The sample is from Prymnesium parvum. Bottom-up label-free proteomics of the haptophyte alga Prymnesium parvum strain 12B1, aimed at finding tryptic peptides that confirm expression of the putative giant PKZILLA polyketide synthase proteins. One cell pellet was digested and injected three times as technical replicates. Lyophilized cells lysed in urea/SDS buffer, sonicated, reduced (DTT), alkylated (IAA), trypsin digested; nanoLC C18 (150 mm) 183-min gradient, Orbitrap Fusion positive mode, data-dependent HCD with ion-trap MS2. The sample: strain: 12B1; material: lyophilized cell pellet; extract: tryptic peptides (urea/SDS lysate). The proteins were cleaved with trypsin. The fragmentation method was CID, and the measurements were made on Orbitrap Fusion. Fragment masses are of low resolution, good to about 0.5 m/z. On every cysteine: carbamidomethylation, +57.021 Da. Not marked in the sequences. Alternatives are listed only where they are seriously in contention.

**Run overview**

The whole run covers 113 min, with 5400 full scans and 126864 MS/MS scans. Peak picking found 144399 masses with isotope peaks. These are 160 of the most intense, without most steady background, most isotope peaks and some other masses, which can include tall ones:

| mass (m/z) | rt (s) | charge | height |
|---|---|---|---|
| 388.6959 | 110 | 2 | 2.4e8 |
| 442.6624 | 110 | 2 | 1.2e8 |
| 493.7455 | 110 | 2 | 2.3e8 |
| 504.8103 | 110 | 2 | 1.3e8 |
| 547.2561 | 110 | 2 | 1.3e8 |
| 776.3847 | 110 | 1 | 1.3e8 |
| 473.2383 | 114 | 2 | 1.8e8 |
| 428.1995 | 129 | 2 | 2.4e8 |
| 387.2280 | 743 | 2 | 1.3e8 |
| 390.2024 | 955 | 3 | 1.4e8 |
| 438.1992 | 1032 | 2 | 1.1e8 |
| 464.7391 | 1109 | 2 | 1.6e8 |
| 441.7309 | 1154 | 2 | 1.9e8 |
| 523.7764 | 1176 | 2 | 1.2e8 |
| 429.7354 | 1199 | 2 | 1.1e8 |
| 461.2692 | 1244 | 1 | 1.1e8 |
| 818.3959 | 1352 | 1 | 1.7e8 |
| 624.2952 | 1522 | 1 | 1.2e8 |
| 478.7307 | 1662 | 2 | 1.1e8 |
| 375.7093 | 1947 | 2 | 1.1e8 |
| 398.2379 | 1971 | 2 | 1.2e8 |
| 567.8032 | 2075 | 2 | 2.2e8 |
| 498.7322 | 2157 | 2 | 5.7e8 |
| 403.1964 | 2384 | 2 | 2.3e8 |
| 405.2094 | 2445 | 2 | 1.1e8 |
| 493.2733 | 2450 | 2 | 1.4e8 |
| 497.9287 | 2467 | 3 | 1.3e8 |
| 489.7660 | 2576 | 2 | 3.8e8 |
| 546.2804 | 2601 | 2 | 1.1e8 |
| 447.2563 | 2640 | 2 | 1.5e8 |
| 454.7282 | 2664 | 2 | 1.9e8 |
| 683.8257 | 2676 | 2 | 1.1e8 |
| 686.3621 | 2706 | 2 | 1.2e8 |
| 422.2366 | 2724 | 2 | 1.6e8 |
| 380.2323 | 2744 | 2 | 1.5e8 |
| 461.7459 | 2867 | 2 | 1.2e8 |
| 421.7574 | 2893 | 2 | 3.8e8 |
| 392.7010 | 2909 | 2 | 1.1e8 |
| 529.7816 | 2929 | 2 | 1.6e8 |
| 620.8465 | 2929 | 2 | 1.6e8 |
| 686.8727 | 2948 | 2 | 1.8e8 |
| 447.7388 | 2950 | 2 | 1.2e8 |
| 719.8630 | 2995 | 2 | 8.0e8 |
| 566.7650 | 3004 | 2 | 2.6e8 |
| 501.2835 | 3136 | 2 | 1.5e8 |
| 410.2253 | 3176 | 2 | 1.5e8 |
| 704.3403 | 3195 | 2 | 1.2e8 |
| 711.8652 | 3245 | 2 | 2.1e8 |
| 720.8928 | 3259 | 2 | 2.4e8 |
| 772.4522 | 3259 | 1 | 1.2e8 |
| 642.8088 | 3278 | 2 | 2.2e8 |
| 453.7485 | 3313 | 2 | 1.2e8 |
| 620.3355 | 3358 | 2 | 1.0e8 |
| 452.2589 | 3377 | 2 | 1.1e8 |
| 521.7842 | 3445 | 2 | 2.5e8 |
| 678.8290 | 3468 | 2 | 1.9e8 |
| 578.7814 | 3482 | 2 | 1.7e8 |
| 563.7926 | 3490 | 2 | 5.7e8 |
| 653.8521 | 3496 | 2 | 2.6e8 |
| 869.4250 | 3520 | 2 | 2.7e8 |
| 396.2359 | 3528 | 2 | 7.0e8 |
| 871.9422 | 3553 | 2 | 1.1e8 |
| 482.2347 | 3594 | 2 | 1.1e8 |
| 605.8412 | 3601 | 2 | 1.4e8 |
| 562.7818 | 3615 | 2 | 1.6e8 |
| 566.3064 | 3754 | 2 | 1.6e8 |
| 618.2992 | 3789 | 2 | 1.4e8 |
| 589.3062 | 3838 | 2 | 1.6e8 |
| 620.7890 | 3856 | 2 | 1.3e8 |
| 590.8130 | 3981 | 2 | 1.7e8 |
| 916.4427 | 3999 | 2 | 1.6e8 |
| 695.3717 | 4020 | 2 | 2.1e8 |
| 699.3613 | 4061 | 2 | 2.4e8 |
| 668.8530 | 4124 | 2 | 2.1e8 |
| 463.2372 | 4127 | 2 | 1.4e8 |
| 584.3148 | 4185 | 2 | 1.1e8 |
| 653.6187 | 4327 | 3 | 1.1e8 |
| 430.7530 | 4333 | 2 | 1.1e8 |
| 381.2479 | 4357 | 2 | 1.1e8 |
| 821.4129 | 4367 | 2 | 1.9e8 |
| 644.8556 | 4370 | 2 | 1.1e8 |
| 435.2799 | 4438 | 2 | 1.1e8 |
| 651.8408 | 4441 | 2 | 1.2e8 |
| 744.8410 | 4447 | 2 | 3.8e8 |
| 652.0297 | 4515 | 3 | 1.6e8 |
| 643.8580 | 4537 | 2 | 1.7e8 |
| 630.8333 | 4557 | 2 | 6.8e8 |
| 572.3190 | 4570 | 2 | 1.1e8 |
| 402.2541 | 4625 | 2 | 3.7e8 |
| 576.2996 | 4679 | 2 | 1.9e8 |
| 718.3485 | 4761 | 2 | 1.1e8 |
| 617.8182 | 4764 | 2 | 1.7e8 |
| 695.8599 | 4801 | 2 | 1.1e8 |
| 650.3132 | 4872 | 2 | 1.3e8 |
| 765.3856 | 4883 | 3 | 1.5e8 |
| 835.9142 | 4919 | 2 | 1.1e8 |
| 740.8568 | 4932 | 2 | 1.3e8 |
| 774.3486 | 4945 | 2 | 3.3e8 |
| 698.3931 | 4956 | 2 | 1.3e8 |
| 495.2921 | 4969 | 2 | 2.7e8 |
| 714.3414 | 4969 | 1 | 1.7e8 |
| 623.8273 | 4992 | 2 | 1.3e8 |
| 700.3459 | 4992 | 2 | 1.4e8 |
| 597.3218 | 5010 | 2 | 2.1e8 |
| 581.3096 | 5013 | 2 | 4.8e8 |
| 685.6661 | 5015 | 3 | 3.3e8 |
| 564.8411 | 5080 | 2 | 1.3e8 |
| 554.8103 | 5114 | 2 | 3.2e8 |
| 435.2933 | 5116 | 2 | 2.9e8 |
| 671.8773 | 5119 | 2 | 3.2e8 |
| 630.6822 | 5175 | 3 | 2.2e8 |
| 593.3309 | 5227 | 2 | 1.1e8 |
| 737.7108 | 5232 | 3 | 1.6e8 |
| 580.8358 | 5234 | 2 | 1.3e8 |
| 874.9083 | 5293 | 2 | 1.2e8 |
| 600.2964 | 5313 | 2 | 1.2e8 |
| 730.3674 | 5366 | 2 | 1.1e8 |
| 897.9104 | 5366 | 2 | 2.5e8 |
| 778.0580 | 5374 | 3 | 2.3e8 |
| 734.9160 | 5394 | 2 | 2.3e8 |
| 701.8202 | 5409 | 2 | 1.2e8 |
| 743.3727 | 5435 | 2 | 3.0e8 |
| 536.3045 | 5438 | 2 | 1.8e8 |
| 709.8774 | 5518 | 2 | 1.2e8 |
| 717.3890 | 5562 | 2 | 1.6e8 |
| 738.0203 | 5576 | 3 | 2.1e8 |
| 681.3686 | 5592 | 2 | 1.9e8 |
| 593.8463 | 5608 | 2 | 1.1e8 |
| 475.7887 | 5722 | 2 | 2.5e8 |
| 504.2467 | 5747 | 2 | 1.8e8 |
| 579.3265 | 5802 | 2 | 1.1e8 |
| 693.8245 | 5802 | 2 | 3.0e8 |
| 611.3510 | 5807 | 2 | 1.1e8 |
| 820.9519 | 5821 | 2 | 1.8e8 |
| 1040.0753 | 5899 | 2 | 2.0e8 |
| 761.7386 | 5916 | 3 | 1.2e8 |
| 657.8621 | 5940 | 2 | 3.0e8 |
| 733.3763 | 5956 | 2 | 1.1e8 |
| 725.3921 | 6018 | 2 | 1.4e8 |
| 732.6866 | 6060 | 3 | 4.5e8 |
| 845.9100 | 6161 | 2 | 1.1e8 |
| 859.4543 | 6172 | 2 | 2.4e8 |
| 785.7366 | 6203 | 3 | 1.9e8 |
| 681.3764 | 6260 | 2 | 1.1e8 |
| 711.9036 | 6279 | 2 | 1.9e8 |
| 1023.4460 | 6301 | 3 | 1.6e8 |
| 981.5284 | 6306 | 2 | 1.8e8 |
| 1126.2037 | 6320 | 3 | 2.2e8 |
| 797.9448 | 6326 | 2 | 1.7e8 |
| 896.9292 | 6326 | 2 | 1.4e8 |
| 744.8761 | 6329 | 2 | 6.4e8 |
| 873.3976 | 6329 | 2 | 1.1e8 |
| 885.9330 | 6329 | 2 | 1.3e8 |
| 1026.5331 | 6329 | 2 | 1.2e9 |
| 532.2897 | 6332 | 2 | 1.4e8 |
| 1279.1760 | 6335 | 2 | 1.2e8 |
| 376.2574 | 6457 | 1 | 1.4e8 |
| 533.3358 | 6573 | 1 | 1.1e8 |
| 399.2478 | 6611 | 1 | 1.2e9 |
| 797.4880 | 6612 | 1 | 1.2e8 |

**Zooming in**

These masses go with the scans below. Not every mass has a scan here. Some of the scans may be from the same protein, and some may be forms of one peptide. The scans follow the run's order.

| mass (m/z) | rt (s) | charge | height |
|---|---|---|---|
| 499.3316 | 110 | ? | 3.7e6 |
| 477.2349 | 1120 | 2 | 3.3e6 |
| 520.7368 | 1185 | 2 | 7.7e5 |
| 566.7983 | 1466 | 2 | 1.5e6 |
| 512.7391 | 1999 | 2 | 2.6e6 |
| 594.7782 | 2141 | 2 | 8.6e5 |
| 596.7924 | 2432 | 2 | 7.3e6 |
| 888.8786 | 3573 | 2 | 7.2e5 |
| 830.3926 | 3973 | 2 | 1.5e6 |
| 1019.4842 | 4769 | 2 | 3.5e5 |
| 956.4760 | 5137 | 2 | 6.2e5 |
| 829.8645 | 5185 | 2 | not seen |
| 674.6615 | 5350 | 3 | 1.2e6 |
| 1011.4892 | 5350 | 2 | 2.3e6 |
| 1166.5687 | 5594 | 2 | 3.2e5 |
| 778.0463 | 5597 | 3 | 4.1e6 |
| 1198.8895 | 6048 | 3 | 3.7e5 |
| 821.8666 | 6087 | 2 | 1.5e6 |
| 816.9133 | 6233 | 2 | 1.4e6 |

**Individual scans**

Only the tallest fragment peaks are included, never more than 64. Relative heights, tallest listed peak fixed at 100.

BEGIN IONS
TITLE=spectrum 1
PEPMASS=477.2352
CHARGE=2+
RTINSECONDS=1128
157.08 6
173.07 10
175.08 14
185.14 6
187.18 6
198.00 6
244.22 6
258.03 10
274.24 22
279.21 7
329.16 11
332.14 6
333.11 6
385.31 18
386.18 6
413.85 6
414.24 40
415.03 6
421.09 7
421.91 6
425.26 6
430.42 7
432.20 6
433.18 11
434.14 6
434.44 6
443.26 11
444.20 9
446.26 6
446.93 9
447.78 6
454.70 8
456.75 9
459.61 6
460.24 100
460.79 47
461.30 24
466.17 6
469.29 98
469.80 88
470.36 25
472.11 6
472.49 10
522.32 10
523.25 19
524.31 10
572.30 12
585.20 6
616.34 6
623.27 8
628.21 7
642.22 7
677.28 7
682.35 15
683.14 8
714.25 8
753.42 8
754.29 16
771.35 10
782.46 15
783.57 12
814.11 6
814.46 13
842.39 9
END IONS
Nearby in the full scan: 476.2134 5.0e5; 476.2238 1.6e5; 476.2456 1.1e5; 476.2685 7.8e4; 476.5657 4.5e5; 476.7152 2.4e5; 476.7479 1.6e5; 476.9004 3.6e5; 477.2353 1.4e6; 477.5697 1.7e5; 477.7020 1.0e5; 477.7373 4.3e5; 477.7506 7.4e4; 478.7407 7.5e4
Interpretation: no reliable match

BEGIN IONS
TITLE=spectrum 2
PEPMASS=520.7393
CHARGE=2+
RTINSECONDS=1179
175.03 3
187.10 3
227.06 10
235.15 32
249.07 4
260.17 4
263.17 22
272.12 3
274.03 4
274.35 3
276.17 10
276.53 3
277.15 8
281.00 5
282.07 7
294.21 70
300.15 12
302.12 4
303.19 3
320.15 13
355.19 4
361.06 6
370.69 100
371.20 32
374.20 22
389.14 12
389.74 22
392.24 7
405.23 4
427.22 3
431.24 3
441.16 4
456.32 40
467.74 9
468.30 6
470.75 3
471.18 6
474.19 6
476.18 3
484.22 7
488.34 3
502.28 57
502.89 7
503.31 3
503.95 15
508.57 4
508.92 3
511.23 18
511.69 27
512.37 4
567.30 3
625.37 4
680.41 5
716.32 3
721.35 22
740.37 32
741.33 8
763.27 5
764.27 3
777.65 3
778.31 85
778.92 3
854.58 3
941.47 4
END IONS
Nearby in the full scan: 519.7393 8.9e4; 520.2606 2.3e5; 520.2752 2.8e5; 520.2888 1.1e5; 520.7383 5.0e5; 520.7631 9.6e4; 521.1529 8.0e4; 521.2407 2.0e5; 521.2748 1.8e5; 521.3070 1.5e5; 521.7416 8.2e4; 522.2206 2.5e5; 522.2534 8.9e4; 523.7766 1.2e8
Interpretation: VYGPGGTM[+15.9949]DK
ID confidence: medium, 80%
Alternative assignments: something else (very low, 20%)
Protein: Peptidyl-prolyl cis-trans isomerase (AB1Y20_021409, A0AB34JLF8), if the peptide is right
Peak assignments:
567.30,y5
721.35,y7
778.31,y8
389.74,y8²⁺
941.47,y9
263.17,b2
320.15,b3
474.19,b5
392.24,y3-NH3
302.12,b3-H2O
456.32,b5-H2O
235.15,a2
389.14,a4
511.69,precursor-H2O²⁺

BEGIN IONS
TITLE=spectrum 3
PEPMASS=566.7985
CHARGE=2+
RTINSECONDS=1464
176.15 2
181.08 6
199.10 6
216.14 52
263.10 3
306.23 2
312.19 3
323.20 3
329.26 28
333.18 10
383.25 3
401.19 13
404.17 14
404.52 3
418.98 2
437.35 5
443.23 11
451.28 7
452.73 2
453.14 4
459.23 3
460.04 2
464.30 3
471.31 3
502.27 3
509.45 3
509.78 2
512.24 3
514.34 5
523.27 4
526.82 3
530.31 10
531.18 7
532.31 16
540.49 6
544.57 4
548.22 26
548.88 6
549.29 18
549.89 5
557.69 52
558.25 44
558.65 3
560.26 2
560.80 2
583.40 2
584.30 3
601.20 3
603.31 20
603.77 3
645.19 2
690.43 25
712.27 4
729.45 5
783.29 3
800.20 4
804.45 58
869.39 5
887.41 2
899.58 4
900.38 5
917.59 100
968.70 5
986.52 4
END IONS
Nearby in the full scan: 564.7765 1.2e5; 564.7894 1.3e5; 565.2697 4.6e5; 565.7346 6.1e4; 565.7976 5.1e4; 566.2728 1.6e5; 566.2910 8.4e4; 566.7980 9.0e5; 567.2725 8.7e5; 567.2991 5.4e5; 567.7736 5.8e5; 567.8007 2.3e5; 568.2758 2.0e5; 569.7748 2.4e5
Interpretation: SQLNSAQASVK
ID confidence: high, 99%
Protein: ENTH domain-containing protein (AB1Y20_004142, A0AB34J5W1)
Peak assignments:
333.18,y3
404.17,y4
532.31,y5
603.31,y6
690.43,y7
804.45,y8
917.59,y9
216.14,b2
329.26,b3
443.23,b4
530.31,b5
729.45,b7
887.41,b9
986.52,b10
899.58,y9-H2O
199.10,b2-NH3
312.19,b3-NH3
512.24,b5-H2O
583.40,b6-H2O
584.30,b6-NH3
712.27,b7-NH3
869.39,b9-H2O
502.27,a5
557.69,precursor-H2O²⁺

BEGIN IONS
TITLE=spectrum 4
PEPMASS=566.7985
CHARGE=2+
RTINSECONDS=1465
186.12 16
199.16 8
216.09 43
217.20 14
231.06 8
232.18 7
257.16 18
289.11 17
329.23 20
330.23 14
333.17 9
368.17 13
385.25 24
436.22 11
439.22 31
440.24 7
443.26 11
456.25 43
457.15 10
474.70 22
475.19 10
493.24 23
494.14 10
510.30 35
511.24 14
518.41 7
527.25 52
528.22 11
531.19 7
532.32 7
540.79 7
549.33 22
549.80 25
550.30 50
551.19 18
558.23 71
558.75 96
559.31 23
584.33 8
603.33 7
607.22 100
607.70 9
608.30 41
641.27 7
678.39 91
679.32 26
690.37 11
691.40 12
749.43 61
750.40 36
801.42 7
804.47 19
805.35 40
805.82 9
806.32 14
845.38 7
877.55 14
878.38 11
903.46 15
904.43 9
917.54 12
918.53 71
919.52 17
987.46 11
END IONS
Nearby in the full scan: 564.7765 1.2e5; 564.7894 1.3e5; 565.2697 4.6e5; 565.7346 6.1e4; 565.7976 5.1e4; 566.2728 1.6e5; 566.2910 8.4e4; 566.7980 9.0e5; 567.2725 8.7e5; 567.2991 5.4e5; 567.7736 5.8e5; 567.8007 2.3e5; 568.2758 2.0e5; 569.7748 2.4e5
The same precursor as scan 3 and at about the same time. Shared peaks include that scan's b3, b4, y3, y5, y6, y7, y8 and y9.
Interpretation: SQLNSAQASVK
ID confidence: fairly high, 90%
Protein: ENTH domain-containing protein (AB1Y20_004142, A0AB34J5W1)
Peak assignments:
333.17,y3
532.32,y5
603.33,y6
690.37,y7
804.47,y8
917.54,y9
216.09,b2
329.23,b3
443.26,b4
199.16,b2-NH3
584.33,b6-NH3
558.23,precursor-H2O²⁺
558.75,precursor-NH3²⁺

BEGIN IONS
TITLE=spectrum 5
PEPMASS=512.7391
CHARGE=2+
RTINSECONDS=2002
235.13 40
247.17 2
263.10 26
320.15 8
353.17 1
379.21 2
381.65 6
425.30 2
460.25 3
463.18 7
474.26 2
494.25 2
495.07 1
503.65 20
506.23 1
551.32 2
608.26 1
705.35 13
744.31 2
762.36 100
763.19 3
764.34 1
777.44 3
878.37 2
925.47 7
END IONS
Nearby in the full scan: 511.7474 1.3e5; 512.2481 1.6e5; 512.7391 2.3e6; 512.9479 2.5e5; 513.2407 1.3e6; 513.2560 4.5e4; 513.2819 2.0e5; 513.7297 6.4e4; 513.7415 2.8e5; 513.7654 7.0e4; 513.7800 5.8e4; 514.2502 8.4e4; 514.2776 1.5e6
Interpretation: VYGPGGTMDK
ID confidence: high, 99%
Protein: Peptidyl-prolyl cis-trans isomerase (AB1Y20_021409, A0AB34JLF8)
Peak assignments:
494.25,y4
705.35,y7
762.36,y8
381.65,y8²⁺
925.47,y9
463.18,y9²⁺
263.10,b2
320.15,b3
474.26,b5
878.37,b9
744.31,y8-H2O
235.13,a2
503.65,precursor-H2O²⁺
763.19,y8 13C

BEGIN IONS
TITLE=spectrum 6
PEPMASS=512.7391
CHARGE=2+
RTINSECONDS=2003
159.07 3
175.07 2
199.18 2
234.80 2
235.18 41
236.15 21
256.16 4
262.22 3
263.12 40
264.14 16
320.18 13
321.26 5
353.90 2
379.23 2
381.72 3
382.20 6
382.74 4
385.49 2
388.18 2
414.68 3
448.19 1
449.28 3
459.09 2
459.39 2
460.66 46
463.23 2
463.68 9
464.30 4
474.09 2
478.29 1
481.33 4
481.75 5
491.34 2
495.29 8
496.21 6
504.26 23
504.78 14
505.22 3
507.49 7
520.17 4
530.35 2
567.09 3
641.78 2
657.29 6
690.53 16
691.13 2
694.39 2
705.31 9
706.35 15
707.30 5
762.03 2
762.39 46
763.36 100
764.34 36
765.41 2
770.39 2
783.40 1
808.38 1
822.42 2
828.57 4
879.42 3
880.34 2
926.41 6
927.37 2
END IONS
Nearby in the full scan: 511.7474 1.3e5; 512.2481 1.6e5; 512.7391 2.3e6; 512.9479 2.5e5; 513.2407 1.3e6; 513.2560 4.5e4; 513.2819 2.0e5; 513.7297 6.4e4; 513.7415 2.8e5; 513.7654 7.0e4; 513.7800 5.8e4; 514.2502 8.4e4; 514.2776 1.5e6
The same precursor as scan 5 and at about the same time. Recurring here: scan 5's b2, b3, y7, y8, y8²⁺ and y9²⁺.
Interpretation: VYGPGGTMDK
ID confidence: fairly high, 95%
Protein: Peptidyl-prolyl cis-trans isomerase (AB1Y20_021409, A0AB34JLF8)
Peak assignments:
262.22,y2
705.31,y7
762.39,y8
381.72,y8²⁺
463.68,y9²⁺
263.12,b2
320.18,b3
763.36,b8
235.18,a2
764.34,b8 13C

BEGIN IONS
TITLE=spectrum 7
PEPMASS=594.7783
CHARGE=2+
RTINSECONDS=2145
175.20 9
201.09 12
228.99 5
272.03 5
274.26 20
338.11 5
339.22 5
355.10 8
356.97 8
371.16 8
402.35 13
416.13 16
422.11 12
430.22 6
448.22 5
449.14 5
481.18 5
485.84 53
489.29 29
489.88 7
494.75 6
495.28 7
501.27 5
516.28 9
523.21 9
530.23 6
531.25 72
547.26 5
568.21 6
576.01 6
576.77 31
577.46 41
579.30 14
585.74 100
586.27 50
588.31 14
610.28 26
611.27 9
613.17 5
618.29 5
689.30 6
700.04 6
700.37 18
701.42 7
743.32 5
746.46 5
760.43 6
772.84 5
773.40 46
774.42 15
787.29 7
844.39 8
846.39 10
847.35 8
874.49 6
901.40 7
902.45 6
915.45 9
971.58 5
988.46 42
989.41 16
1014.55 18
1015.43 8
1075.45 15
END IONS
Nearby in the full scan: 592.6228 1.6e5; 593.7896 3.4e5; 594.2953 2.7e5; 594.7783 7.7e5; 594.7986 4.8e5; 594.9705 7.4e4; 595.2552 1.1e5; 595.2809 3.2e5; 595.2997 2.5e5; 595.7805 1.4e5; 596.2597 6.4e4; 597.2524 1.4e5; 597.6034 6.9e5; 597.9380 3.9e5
Interpretation: ISSGAYSTGSMK
ID confidence: high, 99%
Protein: ENTH domain-containing protein (AB1Y20_004142, A0AB34J5W1)
Peak assignments:
422.11,y4
523.21,y5
610.28,y6
773.40,y7
844.39,y8
901.40,y9
988.46,y10
494.75,y10²⁺
1075.45,y11
201.09,b2
416.13,b5
579.30,b6
485.84,y10-H2O²⁺
585.74,precursor-H2O²⁺
611.27,y6 13C
774.42,y7 13C
989.41,y10 13C

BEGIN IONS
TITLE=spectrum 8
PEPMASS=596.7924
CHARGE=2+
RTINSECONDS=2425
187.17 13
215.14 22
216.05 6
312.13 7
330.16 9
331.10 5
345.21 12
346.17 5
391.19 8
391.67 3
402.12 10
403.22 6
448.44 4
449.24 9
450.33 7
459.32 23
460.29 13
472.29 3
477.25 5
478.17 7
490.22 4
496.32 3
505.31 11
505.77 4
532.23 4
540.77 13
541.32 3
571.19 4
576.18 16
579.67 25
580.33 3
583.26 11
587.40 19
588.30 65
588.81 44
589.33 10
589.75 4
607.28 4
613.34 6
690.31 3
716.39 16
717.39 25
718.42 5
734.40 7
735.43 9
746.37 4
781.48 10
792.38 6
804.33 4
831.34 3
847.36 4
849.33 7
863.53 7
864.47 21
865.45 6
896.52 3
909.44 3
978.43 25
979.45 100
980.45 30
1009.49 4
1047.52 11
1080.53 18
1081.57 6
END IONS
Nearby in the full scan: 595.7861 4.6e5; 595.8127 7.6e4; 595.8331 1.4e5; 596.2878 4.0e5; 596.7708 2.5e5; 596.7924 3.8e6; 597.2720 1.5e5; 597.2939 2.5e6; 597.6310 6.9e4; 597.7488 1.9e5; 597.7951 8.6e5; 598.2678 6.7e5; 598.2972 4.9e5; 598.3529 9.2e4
Interpretation: ITDFEQGGPTK
ID confidence: high, 99%
Protein: Peptidyl-prolyl cis-trans isomerase (AB1Y20_021409, A0AB34JLF8)
Peak assignments:
345.21,y3
402.12,y4
587.40,y6
716.39,y7
863.53,y8
978.43,y9
215.14,b2
330.16,b3
477.25,b4
734.40,b6
312.13,b3-H2O
717.39,b6-NH3
831.34,b8-NH3
187.17,a2
449.24,a4
459.32,y5 or b4-H2O
718.42,b6-NH3 13C

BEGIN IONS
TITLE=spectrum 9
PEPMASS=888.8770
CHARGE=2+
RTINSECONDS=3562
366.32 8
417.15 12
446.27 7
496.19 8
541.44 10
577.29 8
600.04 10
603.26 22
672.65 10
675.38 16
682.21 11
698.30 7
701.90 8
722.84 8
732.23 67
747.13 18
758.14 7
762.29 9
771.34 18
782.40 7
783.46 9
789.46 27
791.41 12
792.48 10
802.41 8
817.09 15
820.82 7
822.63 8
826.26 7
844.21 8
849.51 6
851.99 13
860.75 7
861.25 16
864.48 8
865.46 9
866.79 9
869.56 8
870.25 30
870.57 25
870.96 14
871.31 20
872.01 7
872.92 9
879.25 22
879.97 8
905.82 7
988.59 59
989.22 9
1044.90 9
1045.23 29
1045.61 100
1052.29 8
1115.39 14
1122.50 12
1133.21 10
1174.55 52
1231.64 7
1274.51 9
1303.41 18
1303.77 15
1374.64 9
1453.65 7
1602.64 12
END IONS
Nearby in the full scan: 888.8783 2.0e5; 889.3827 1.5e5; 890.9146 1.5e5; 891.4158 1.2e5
Interpretation: AAEMAEEGPSEEELER
ID confidence: high, 99%
Protein: Uncharacterized protein (AB1Y20_007723, A0AB34IVP7)
Peak assignments:
417.15,y3
675.38,y5
988.59,y8
1045.61,y9
1174.55,y10
1303.41,y11
1374.64,y12
603.26,b6
732.23,b7
789.46,b8
1231.64,b12
1602.64,b15
771.34,b8-H2O
446.27,a5
879.97,precursor-H2O²⁺

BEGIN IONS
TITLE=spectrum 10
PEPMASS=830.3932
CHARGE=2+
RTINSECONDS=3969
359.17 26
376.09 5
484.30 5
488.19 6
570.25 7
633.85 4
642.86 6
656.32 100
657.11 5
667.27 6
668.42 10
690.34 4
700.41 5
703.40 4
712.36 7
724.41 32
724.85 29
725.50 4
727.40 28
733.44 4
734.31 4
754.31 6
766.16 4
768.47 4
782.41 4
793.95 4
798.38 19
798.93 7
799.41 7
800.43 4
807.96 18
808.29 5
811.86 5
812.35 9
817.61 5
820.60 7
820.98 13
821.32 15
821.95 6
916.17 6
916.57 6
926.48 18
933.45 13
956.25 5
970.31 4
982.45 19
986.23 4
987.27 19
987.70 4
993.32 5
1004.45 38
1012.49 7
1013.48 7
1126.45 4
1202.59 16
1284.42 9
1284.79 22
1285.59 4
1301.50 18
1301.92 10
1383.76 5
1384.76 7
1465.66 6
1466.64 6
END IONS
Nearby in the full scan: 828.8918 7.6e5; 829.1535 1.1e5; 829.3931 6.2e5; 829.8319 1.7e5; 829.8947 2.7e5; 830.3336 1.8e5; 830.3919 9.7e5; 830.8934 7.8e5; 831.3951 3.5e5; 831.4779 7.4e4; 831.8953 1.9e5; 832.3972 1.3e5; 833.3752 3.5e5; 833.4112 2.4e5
Interpretation: GFGNPNFQAAPAEPSR
ID confidence: fairly high, 90%
Protein: ENTH domain-containing protein (AB1Y20_004142, A0AB34J5W1)
Peak assignments:
488.19,y4
656.32,y6
727.40,y7
798.38,y8
926.48,y9
1284.79,y12
642.86,y12²⁺
376.09,b4
734.31,b7
933.45,b9
1004.45,b10
1301.50,b13
570.25,b6-NH3
359.17,y3 or b4-NH3
821.32,precursor-H2O²⁺

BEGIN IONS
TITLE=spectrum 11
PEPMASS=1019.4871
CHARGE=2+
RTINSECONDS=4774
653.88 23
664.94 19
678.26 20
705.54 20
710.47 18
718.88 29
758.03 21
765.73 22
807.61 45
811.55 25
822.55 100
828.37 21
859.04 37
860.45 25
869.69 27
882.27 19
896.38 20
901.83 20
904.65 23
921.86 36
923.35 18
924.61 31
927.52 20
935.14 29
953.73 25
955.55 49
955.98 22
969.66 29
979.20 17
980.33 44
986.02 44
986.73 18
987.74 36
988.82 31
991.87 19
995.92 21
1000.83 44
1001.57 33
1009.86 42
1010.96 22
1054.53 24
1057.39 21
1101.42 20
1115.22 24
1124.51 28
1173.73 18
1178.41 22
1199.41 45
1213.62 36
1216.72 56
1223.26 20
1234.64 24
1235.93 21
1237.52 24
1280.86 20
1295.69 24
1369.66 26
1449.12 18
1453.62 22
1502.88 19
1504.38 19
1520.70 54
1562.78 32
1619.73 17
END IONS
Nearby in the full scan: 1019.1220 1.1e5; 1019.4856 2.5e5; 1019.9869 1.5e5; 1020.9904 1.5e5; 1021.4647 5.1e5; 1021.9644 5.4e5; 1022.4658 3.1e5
Interpretation: GM[+15.9949]DVVTQIEQVGSANGTTSK
ID confidence: fairly high, 90%
Protein: Peptidyl-prolyl cis-trans isomerase (AB1Y20_021409, A0AB34JLF8)
Peak assignments:
678.26,y7
765.73,y8
822.55,y9
921.86,y10
710.47,y14²⁺
1520.70,y15
1619.73,y16
860.45,b8
1216.72,b11
904.65,y10-NH3
1502.88,y15-H2O

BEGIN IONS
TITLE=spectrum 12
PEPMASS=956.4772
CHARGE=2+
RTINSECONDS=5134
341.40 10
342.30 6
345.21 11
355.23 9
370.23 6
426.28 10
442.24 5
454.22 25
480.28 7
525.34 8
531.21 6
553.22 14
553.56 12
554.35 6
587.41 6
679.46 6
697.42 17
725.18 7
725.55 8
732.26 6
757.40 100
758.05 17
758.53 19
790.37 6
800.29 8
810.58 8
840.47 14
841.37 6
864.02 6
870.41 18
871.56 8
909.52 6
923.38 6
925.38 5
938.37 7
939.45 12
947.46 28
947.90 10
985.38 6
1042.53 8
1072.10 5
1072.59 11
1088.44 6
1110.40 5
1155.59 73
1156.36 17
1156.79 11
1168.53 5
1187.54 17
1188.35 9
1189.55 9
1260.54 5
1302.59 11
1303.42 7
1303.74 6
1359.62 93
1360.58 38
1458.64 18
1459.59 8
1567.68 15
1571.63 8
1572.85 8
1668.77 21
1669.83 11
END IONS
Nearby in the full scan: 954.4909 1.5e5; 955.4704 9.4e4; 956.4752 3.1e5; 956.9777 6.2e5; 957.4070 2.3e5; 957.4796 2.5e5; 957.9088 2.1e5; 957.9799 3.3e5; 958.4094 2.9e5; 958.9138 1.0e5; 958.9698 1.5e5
Interpretation: VLQLVGDDSDLPEDATPK
ID confidence: high, 99%
Protein: ENTH domain-containing protein (AB1Y20_004142, A0AB34J5W1)
Peak assignments:
345.21,y3
531.21,y5
757.40,y7
870.41,y8
985.38,y9
1072.59,y10
1187.54,y11
1302.59,y12
1359.62,y13
1458.64,y14
1571.63,y15
341.40,b3
454.22,b4
553.22,b5
725.55,b7
840.47,b8
1042.53,b10
1155.59,b11
1567.68,b15
1668.77,b16
909.52,b9-H2O
426.28,a4
525.34,a5
697.42,a7
947.46,precursor-H2O²⁺
841.37,b8 13C
871.56,y8 13C
1188.35,y11 13C
1303.42,y12 13C
1360.58,y13 13C
1459.59,y14 13C
1669.83,b16 13C

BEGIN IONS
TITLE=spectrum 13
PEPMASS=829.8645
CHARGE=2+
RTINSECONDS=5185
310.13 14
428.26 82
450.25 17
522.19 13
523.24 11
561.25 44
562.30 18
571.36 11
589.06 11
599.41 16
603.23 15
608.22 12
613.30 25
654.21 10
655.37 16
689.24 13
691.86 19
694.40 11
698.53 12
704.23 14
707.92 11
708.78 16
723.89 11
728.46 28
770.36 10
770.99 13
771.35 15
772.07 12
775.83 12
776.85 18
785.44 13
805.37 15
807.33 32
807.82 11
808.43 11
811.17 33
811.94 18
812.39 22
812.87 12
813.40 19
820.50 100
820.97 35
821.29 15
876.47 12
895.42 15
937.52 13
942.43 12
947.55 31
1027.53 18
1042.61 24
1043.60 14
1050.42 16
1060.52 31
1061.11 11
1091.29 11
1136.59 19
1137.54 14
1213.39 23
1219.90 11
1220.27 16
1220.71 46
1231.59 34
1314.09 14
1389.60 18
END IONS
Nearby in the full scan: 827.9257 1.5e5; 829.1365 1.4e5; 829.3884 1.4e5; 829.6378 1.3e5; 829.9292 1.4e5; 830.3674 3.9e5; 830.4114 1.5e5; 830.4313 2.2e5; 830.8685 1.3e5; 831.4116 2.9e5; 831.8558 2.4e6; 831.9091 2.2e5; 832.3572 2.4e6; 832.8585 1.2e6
Interpretation: CFFDM[+15.9949]TIDGQPVGR
ID confidence: fairly high, 90%
Protein: Peptidyl-prolyl cis-trans isomerase (AB1Y20_021409, A0AB34JLF8)
Peak assignments:
428.26,y4
613.30,y6
728.46,y7
942.43,y9
1231.59,b10
1213.39,b10-H2O
689.24,a5
820.50,precursor-H2O²⁺

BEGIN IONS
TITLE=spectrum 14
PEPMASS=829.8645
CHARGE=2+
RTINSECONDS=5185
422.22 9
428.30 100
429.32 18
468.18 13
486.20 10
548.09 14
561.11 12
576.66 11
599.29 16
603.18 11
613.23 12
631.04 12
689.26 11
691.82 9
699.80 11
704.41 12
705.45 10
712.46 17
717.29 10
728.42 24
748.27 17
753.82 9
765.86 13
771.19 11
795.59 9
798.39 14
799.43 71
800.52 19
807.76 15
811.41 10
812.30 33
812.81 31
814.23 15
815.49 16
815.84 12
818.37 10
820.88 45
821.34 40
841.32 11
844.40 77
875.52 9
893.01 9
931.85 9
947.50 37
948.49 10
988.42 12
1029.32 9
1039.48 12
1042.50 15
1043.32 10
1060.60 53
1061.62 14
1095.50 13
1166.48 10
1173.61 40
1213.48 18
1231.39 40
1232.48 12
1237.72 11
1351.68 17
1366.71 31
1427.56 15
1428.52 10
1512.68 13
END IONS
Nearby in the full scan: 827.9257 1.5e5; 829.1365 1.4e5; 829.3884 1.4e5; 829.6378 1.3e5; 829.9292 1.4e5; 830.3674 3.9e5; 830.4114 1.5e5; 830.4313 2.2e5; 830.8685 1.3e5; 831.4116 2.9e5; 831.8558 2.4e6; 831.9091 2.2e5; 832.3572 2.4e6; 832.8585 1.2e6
Same precursor as scan 13 and at about the same time. Recurring here: that scan's b10, y4, y6 and y7.
Interpretation: CFFDM[+15.9949]TIDGQPVGR
ID confidence: high, 99%
Protein: Peptidyl-prolyl cis-trans isomerase (AB1Y20_021409, A0AB34JLF8)
Peak assignments:
428.30,y4
613.23,y6
728.42,y7
1351.68,y12
717.29,b5
818.37,b6
1231.39,b10
1427.56,b12
1213.48,b10-H2O
689.26,a5
820.88,precursor-H2O²⁺
429.32,y4 13C
1232.48,b10 13C
1428.52,b12 13C

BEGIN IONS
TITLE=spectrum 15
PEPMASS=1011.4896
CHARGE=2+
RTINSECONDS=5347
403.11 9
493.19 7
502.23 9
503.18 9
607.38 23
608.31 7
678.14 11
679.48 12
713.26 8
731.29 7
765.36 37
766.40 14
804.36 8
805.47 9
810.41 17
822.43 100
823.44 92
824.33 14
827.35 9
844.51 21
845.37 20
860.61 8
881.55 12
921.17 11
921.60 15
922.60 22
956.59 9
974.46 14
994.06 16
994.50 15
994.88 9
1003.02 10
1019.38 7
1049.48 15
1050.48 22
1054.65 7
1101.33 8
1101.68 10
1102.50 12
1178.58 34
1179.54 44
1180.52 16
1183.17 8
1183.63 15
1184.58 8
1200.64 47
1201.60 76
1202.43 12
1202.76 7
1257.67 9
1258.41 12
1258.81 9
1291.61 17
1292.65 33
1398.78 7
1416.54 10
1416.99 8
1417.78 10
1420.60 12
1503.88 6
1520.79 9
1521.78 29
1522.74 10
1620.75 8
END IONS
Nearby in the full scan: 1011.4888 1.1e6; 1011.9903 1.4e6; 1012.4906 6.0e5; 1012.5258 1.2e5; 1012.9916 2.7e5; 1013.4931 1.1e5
Compared with scan 11, the neutral mass is about 16.00 Da lighter. The peaks in common include that scan's y8, y9, y10 and y15. Moved by the same mass: scan 11's b8 to 844.51, b11 to 1200.64.
Interpretation: GMDVVTQIEQVGSANGTTSK
ID confidence: high, 99%
Protein: Peptidyl-prolyl cis-trans isomerase (AB1Y20_021409, A0AB34JLF8)
Peak assignments:
493.19,y5
607.38,y6
765.36,y8
822.43,y9
921.60,y10
1049.48,y11
1178.58,y12
1291.61,y13
1520.79,y15
810.41,y16²⁺
403.11,b4
502.23,b5
731.29,b7
844.51,b8
1101.68,b10
1200.64,b11
1257.67,b12
804.36,y9-H2O
805.47,y9-NH3
1503.88,y15-NH3
713.26,b7-H2O
827.35,b8-NH3
956.59,b9-NH3
1183.63,b11-NH3
1398.78,b14-NH3
608.31,y6 13C
766.40,y8 13C
1184.58,b11-NH3 13C

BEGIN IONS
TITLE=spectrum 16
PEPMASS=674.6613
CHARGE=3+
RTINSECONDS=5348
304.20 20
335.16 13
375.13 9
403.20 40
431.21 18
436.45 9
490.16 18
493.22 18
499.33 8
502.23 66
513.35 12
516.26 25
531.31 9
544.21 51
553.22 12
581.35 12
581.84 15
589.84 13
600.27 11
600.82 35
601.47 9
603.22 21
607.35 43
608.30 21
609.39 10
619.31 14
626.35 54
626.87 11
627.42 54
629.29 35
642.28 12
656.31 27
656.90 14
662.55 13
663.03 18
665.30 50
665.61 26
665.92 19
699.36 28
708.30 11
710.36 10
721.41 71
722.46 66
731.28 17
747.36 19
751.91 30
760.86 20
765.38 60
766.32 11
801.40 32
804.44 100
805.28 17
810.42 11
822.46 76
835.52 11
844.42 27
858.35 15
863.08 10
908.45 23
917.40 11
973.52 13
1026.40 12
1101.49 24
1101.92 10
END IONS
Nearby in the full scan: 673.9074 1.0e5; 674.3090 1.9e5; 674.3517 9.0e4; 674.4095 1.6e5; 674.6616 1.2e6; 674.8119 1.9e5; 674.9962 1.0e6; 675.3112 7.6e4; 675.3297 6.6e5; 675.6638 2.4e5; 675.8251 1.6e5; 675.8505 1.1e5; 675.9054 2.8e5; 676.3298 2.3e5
The same neutral mass as scan 15, at another charge and at about the same time. The peaks in common include that scan's b5, b7, b10, y5, y6, y8, y9 and y16²⁺.
Interpretation: GMDVVTQIEQVGSANGTTSK
ID confidence: high, 99%
Protein: Peptidyl-prolyl cis-trans isomerase (AB1Y20_021409, A0AB34JLF8)
Peak assignments:
335.16,y3
493.22,y5
607.35,y6
765.38,y8
822.46,y9
589.84,y12²⁺
710.36,y14²⁺
760.86,y15²⁺
810.42,y16²⁺
917.40,y18²⁺
403.20,b4
502.23,b5
603.22,b6
731.28,b7
973.52,b9
1101.49,b10
600.82,b11²⁺
629.29,b12²⁺
708.30,b14²⁺
747.36,y8-H2O
699.36,b14-H2O²⁺
835.52,b17-H2O²⁺
375.13,a4
304.20,y6²⁺ or b3
844.42,b8 or b17²⁺
608.30,y6 13C
766.32,y8 13C

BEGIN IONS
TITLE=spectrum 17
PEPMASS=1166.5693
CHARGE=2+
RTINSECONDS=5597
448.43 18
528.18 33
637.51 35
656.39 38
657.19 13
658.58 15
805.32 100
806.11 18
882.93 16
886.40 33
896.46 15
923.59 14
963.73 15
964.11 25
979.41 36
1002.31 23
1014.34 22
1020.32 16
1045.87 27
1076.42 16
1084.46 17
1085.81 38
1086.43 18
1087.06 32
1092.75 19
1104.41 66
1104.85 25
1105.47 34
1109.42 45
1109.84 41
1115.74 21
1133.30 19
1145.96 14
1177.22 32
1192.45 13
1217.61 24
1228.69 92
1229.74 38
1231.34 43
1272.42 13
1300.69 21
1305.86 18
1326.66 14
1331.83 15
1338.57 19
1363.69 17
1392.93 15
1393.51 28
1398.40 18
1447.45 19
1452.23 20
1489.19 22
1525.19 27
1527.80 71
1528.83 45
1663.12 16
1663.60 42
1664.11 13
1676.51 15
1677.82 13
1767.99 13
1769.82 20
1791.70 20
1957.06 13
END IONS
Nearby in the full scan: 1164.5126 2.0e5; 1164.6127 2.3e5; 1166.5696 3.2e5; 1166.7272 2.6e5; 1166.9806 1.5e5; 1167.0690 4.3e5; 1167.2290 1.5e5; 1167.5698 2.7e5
Interpretation: KVEIADCGEILPSDPAFLDKD
ID confidence: fairly high, 90%
Protein: Peptidyl-prolyl cis-trans isomerase (AB1Y20_021409, A0AB34JLF8)
Peak assignments:
637.51,y5
805.32,y7
1104.41,y10
1217.61,y11
1791.70,y16
896.46,y16²⁺
656.39,b6
1002.31,b9
1115.74,b10
1228.69,b11
1527.80,b14
1677.82,b16-H2O
1229.74,b11 13C
1528.83,b14 13C

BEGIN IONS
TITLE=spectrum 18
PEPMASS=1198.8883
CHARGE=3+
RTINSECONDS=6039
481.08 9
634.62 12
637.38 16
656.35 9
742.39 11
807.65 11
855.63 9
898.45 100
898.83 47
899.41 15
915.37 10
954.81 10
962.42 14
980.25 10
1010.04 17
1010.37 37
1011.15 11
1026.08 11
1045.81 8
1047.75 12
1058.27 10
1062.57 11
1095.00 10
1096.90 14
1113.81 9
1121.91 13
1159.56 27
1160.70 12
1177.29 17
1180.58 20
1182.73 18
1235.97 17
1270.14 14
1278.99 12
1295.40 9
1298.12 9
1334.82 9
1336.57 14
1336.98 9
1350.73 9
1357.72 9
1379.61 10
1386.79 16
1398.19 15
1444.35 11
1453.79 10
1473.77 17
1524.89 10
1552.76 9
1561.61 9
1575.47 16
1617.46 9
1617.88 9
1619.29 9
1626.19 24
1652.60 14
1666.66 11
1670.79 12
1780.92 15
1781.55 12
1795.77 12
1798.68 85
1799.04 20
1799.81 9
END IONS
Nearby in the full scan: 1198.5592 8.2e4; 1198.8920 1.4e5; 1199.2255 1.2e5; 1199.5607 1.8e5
Interpretation: FQGFGSDAIGGGGGGNGSFQPPGASLNPQGQDAGYVPK picked at isotope +1
ID confidence: fairly high, 90%
Protein: ENTH domain-containing protein (AB1Y20_004142, A0AB34J5W1)
Peak assignments:
634.62,y6
1062.57,y10
1159.56,y11
637.38,y12²⁺
1386.79,y13
1473.77,y14
1795.77,y18
898.45,y18²⁺
1278.99,y27²⁺
1336.57,y29²⁺
1379.61,b16
1670.79,b19
1798.68,b20
1626.19,b35²⁺
1617.46,b35-H2O²⁺
1180.58,a14
962.42,y19²⁺ or b10-H2O
1160.70,y11 13C

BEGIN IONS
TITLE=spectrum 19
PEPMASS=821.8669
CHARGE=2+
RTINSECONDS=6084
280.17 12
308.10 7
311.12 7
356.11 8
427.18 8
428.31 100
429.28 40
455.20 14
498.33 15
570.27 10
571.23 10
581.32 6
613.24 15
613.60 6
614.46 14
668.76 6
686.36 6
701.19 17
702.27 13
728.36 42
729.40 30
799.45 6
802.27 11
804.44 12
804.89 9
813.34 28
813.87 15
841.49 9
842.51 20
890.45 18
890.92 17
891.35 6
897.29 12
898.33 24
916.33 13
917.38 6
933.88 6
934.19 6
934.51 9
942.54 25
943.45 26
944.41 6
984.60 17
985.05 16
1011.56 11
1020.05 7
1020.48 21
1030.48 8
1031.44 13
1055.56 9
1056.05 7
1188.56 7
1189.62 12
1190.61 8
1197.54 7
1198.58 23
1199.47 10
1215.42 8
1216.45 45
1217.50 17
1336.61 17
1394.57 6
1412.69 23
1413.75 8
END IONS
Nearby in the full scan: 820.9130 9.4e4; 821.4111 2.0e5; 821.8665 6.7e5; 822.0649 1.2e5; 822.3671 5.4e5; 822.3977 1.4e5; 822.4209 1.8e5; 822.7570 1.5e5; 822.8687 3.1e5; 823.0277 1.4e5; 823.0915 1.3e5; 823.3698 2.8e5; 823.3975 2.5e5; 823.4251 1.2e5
Relative to scan 13, the neutral mass is about 16.00 Da lighter. The peaks in common include that scan's y4, y6, y7 and y9. Moved by the same mass: that scan's b10 to 1215.42.
Interpretation: CFFDMTIDGQPVGR
ID confidence: high, 99%
Protein: Peptidyl-prolyl cis-trans isomerase (AB1Y20_021409, A0AB34JLF8)
Peak assignments:
428.31,y4
613.24,y6
728.36,y7
841.49,y8
942.54,y9
1188.56,y11
308.10,b2
455.20,b3
570.27,b4
701.19,b5
802.27,b6
1030.48,b8
1215.42,b10
1055.56,y10-H2O
897.29,b7-H2O
1197.54,b10-H2O
1394.57,b12-NH3
280.17,a2
427.18,a3
429.28,y4 13C

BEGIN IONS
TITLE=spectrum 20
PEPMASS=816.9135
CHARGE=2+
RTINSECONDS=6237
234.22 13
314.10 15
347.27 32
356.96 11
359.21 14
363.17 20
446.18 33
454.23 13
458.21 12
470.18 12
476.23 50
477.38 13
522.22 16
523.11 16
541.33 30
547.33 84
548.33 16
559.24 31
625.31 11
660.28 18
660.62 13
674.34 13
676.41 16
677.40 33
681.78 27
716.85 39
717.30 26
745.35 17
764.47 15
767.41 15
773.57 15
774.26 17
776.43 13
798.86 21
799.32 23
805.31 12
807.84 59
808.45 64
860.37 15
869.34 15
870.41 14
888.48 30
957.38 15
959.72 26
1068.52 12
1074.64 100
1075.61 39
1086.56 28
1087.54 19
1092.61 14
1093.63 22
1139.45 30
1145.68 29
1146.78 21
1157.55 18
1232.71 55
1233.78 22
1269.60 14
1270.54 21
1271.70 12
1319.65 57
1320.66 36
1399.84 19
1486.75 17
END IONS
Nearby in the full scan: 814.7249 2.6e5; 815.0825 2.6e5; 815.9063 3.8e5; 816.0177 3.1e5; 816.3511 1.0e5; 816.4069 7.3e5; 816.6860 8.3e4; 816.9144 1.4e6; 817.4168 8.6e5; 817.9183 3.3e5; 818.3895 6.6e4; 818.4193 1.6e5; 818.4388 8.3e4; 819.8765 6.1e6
Interpretation: AELSSADADLIAELSK
ID confidence: high, 99%
Protein: Uncharacterized protein (AB1Y20_007723, A0AB34IVP7)
Peak assignments:
234.22,y2
347.27,y3
476.23,y4
547.33,y5
773.57,y7
888.48,y8
1074.64,y10
1145.68,y11
1232.71,y12
1319.65,y13
716.85,y14²⁺
314.10,b3
559.24,b6
674.34,b7
745.35,b8
860.37,b9
1086.56,b11
1157.55,b12
1399.84,b14
1486.75,b15
458.21,y4-H2O
470.18,b5-H2O
541.33,b6-H2O
1068.52,b11-H2O
660.28,y6 or y13²⁺
807.84,precursor-H2O²⁺
477.38,y4 13C
548.33,y5 13C
1075.61,y10 13C
1087.54,b11 13C
1146.78,y11 13C
1233.78,y12 13C
1320.66,y13 13C

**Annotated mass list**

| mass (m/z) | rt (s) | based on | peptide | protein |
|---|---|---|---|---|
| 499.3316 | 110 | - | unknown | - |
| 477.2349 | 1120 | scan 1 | unknown | - |
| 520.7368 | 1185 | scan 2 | VYGPGGTM[+15.9949]DK (uncertain) | Peptidyl-prolyl cis-trans isomerase (A0AB34JLF8), if the peptide is right |
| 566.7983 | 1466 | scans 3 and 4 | SQLNSAQASVK | ENTH domain-containing protein (A0AB34J5W1) |
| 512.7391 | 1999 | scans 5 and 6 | VYGPGGTMDK | Peptidyl-prolyl cis-trans isomerase (A0AB34JLF8) |
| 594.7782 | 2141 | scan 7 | ISSGAYSTGSMK | ENTH domain-containing protein (A0AB34J5W1) |
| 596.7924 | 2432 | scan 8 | ITDFEQGGPTK | Peptidyl-prolyl cis-trans isomerase (A0AB34JLF8) |
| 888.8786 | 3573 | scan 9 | AAEMAEEGPSEEELER | Uncharacterized protein (A0AB34IVP7) |
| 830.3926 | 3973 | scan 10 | GFGNPNFQAAPAEPSR | ENTH domain-containing protein (A0AB34J5W1) |
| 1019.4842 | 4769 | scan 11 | GM[+15.9949]DVVTQIEQVGSANGTTSK | Peptidyl-prolyl cis-trans isomerase (A0AB34JLF8) |
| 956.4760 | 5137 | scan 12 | VLQLVGDDSDLPEDATPK | ENTH domain-containing protein (A0AB34J5W1) |
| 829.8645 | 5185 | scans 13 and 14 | CFFDM[+15.9949]TIDGQPVGR | Peptidyl-prolyl cis-trans isomerase (A0AB34JLF8) |
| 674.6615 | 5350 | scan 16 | GMDVVTQIEQVGSANGTTSK | Peptidyl-prolyl cis-trans isomerase (A0AB34JLF8) |
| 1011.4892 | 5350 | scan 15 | GMDVVTQIEQVGSANGTTSK | Peptidyl-prolyl cis-trans isomerase (A0AB34JLF8) |
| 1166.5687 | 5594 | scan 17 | KVEIADCGEILPSDPAFLDKD | Peptidyl-prolyl cis-trans isomerase (A0AB34JLF8) |
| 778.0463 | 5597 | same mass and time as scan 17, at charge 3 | KVEIADCGEILPSDPAFLDKD | Peptidyl-prolyl cis-trans isomerase (A0AB34JLF8) |
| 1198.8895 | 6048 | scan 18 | FQGFGSDAIGGGGGGNGSFQPPGASLNPQGQDAGYVPK picked at isotope +1 | ENTH domain-containing protein (A0AB34J5W1) |
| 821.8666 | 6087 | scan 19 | CFFDMTIDGQPVGR | Peptidyl-prolyl cis-trans isomerase (A0AB34JLF8) |
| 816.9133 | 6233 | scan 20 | AELSSADADLIAELSK | Uncharacterized protein (A0AB34IVP7) |

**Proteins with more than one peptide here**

- Scans 3, 4, 7, 10, 12 and 18: 5 peptides of ENTH domain-containing protein (AB1Y20_004142, A0AB34J5W1). These scans cover residues 133-198, 410-420 and 426-443 of its 749 residues.
- Scans 5, 6, 8, 11, 13, 14, 15, 16, 17 and 19: 5 peptides of Peptidyl-prolyl cis-trans isomerase (AB1Y20_021409, A0AB34JLF8). These scans cover residues 35-45, 62-71, 81-94 and 210-250 of its 250 residues. Scan 2 may belong here too.
- Scans 9 and 20: 2 peptides of Uncharacterized protein (AB1Y20_007723, A0AB34IVP7). These scans cover residues 239-254 and 397-412 of its 425 residues.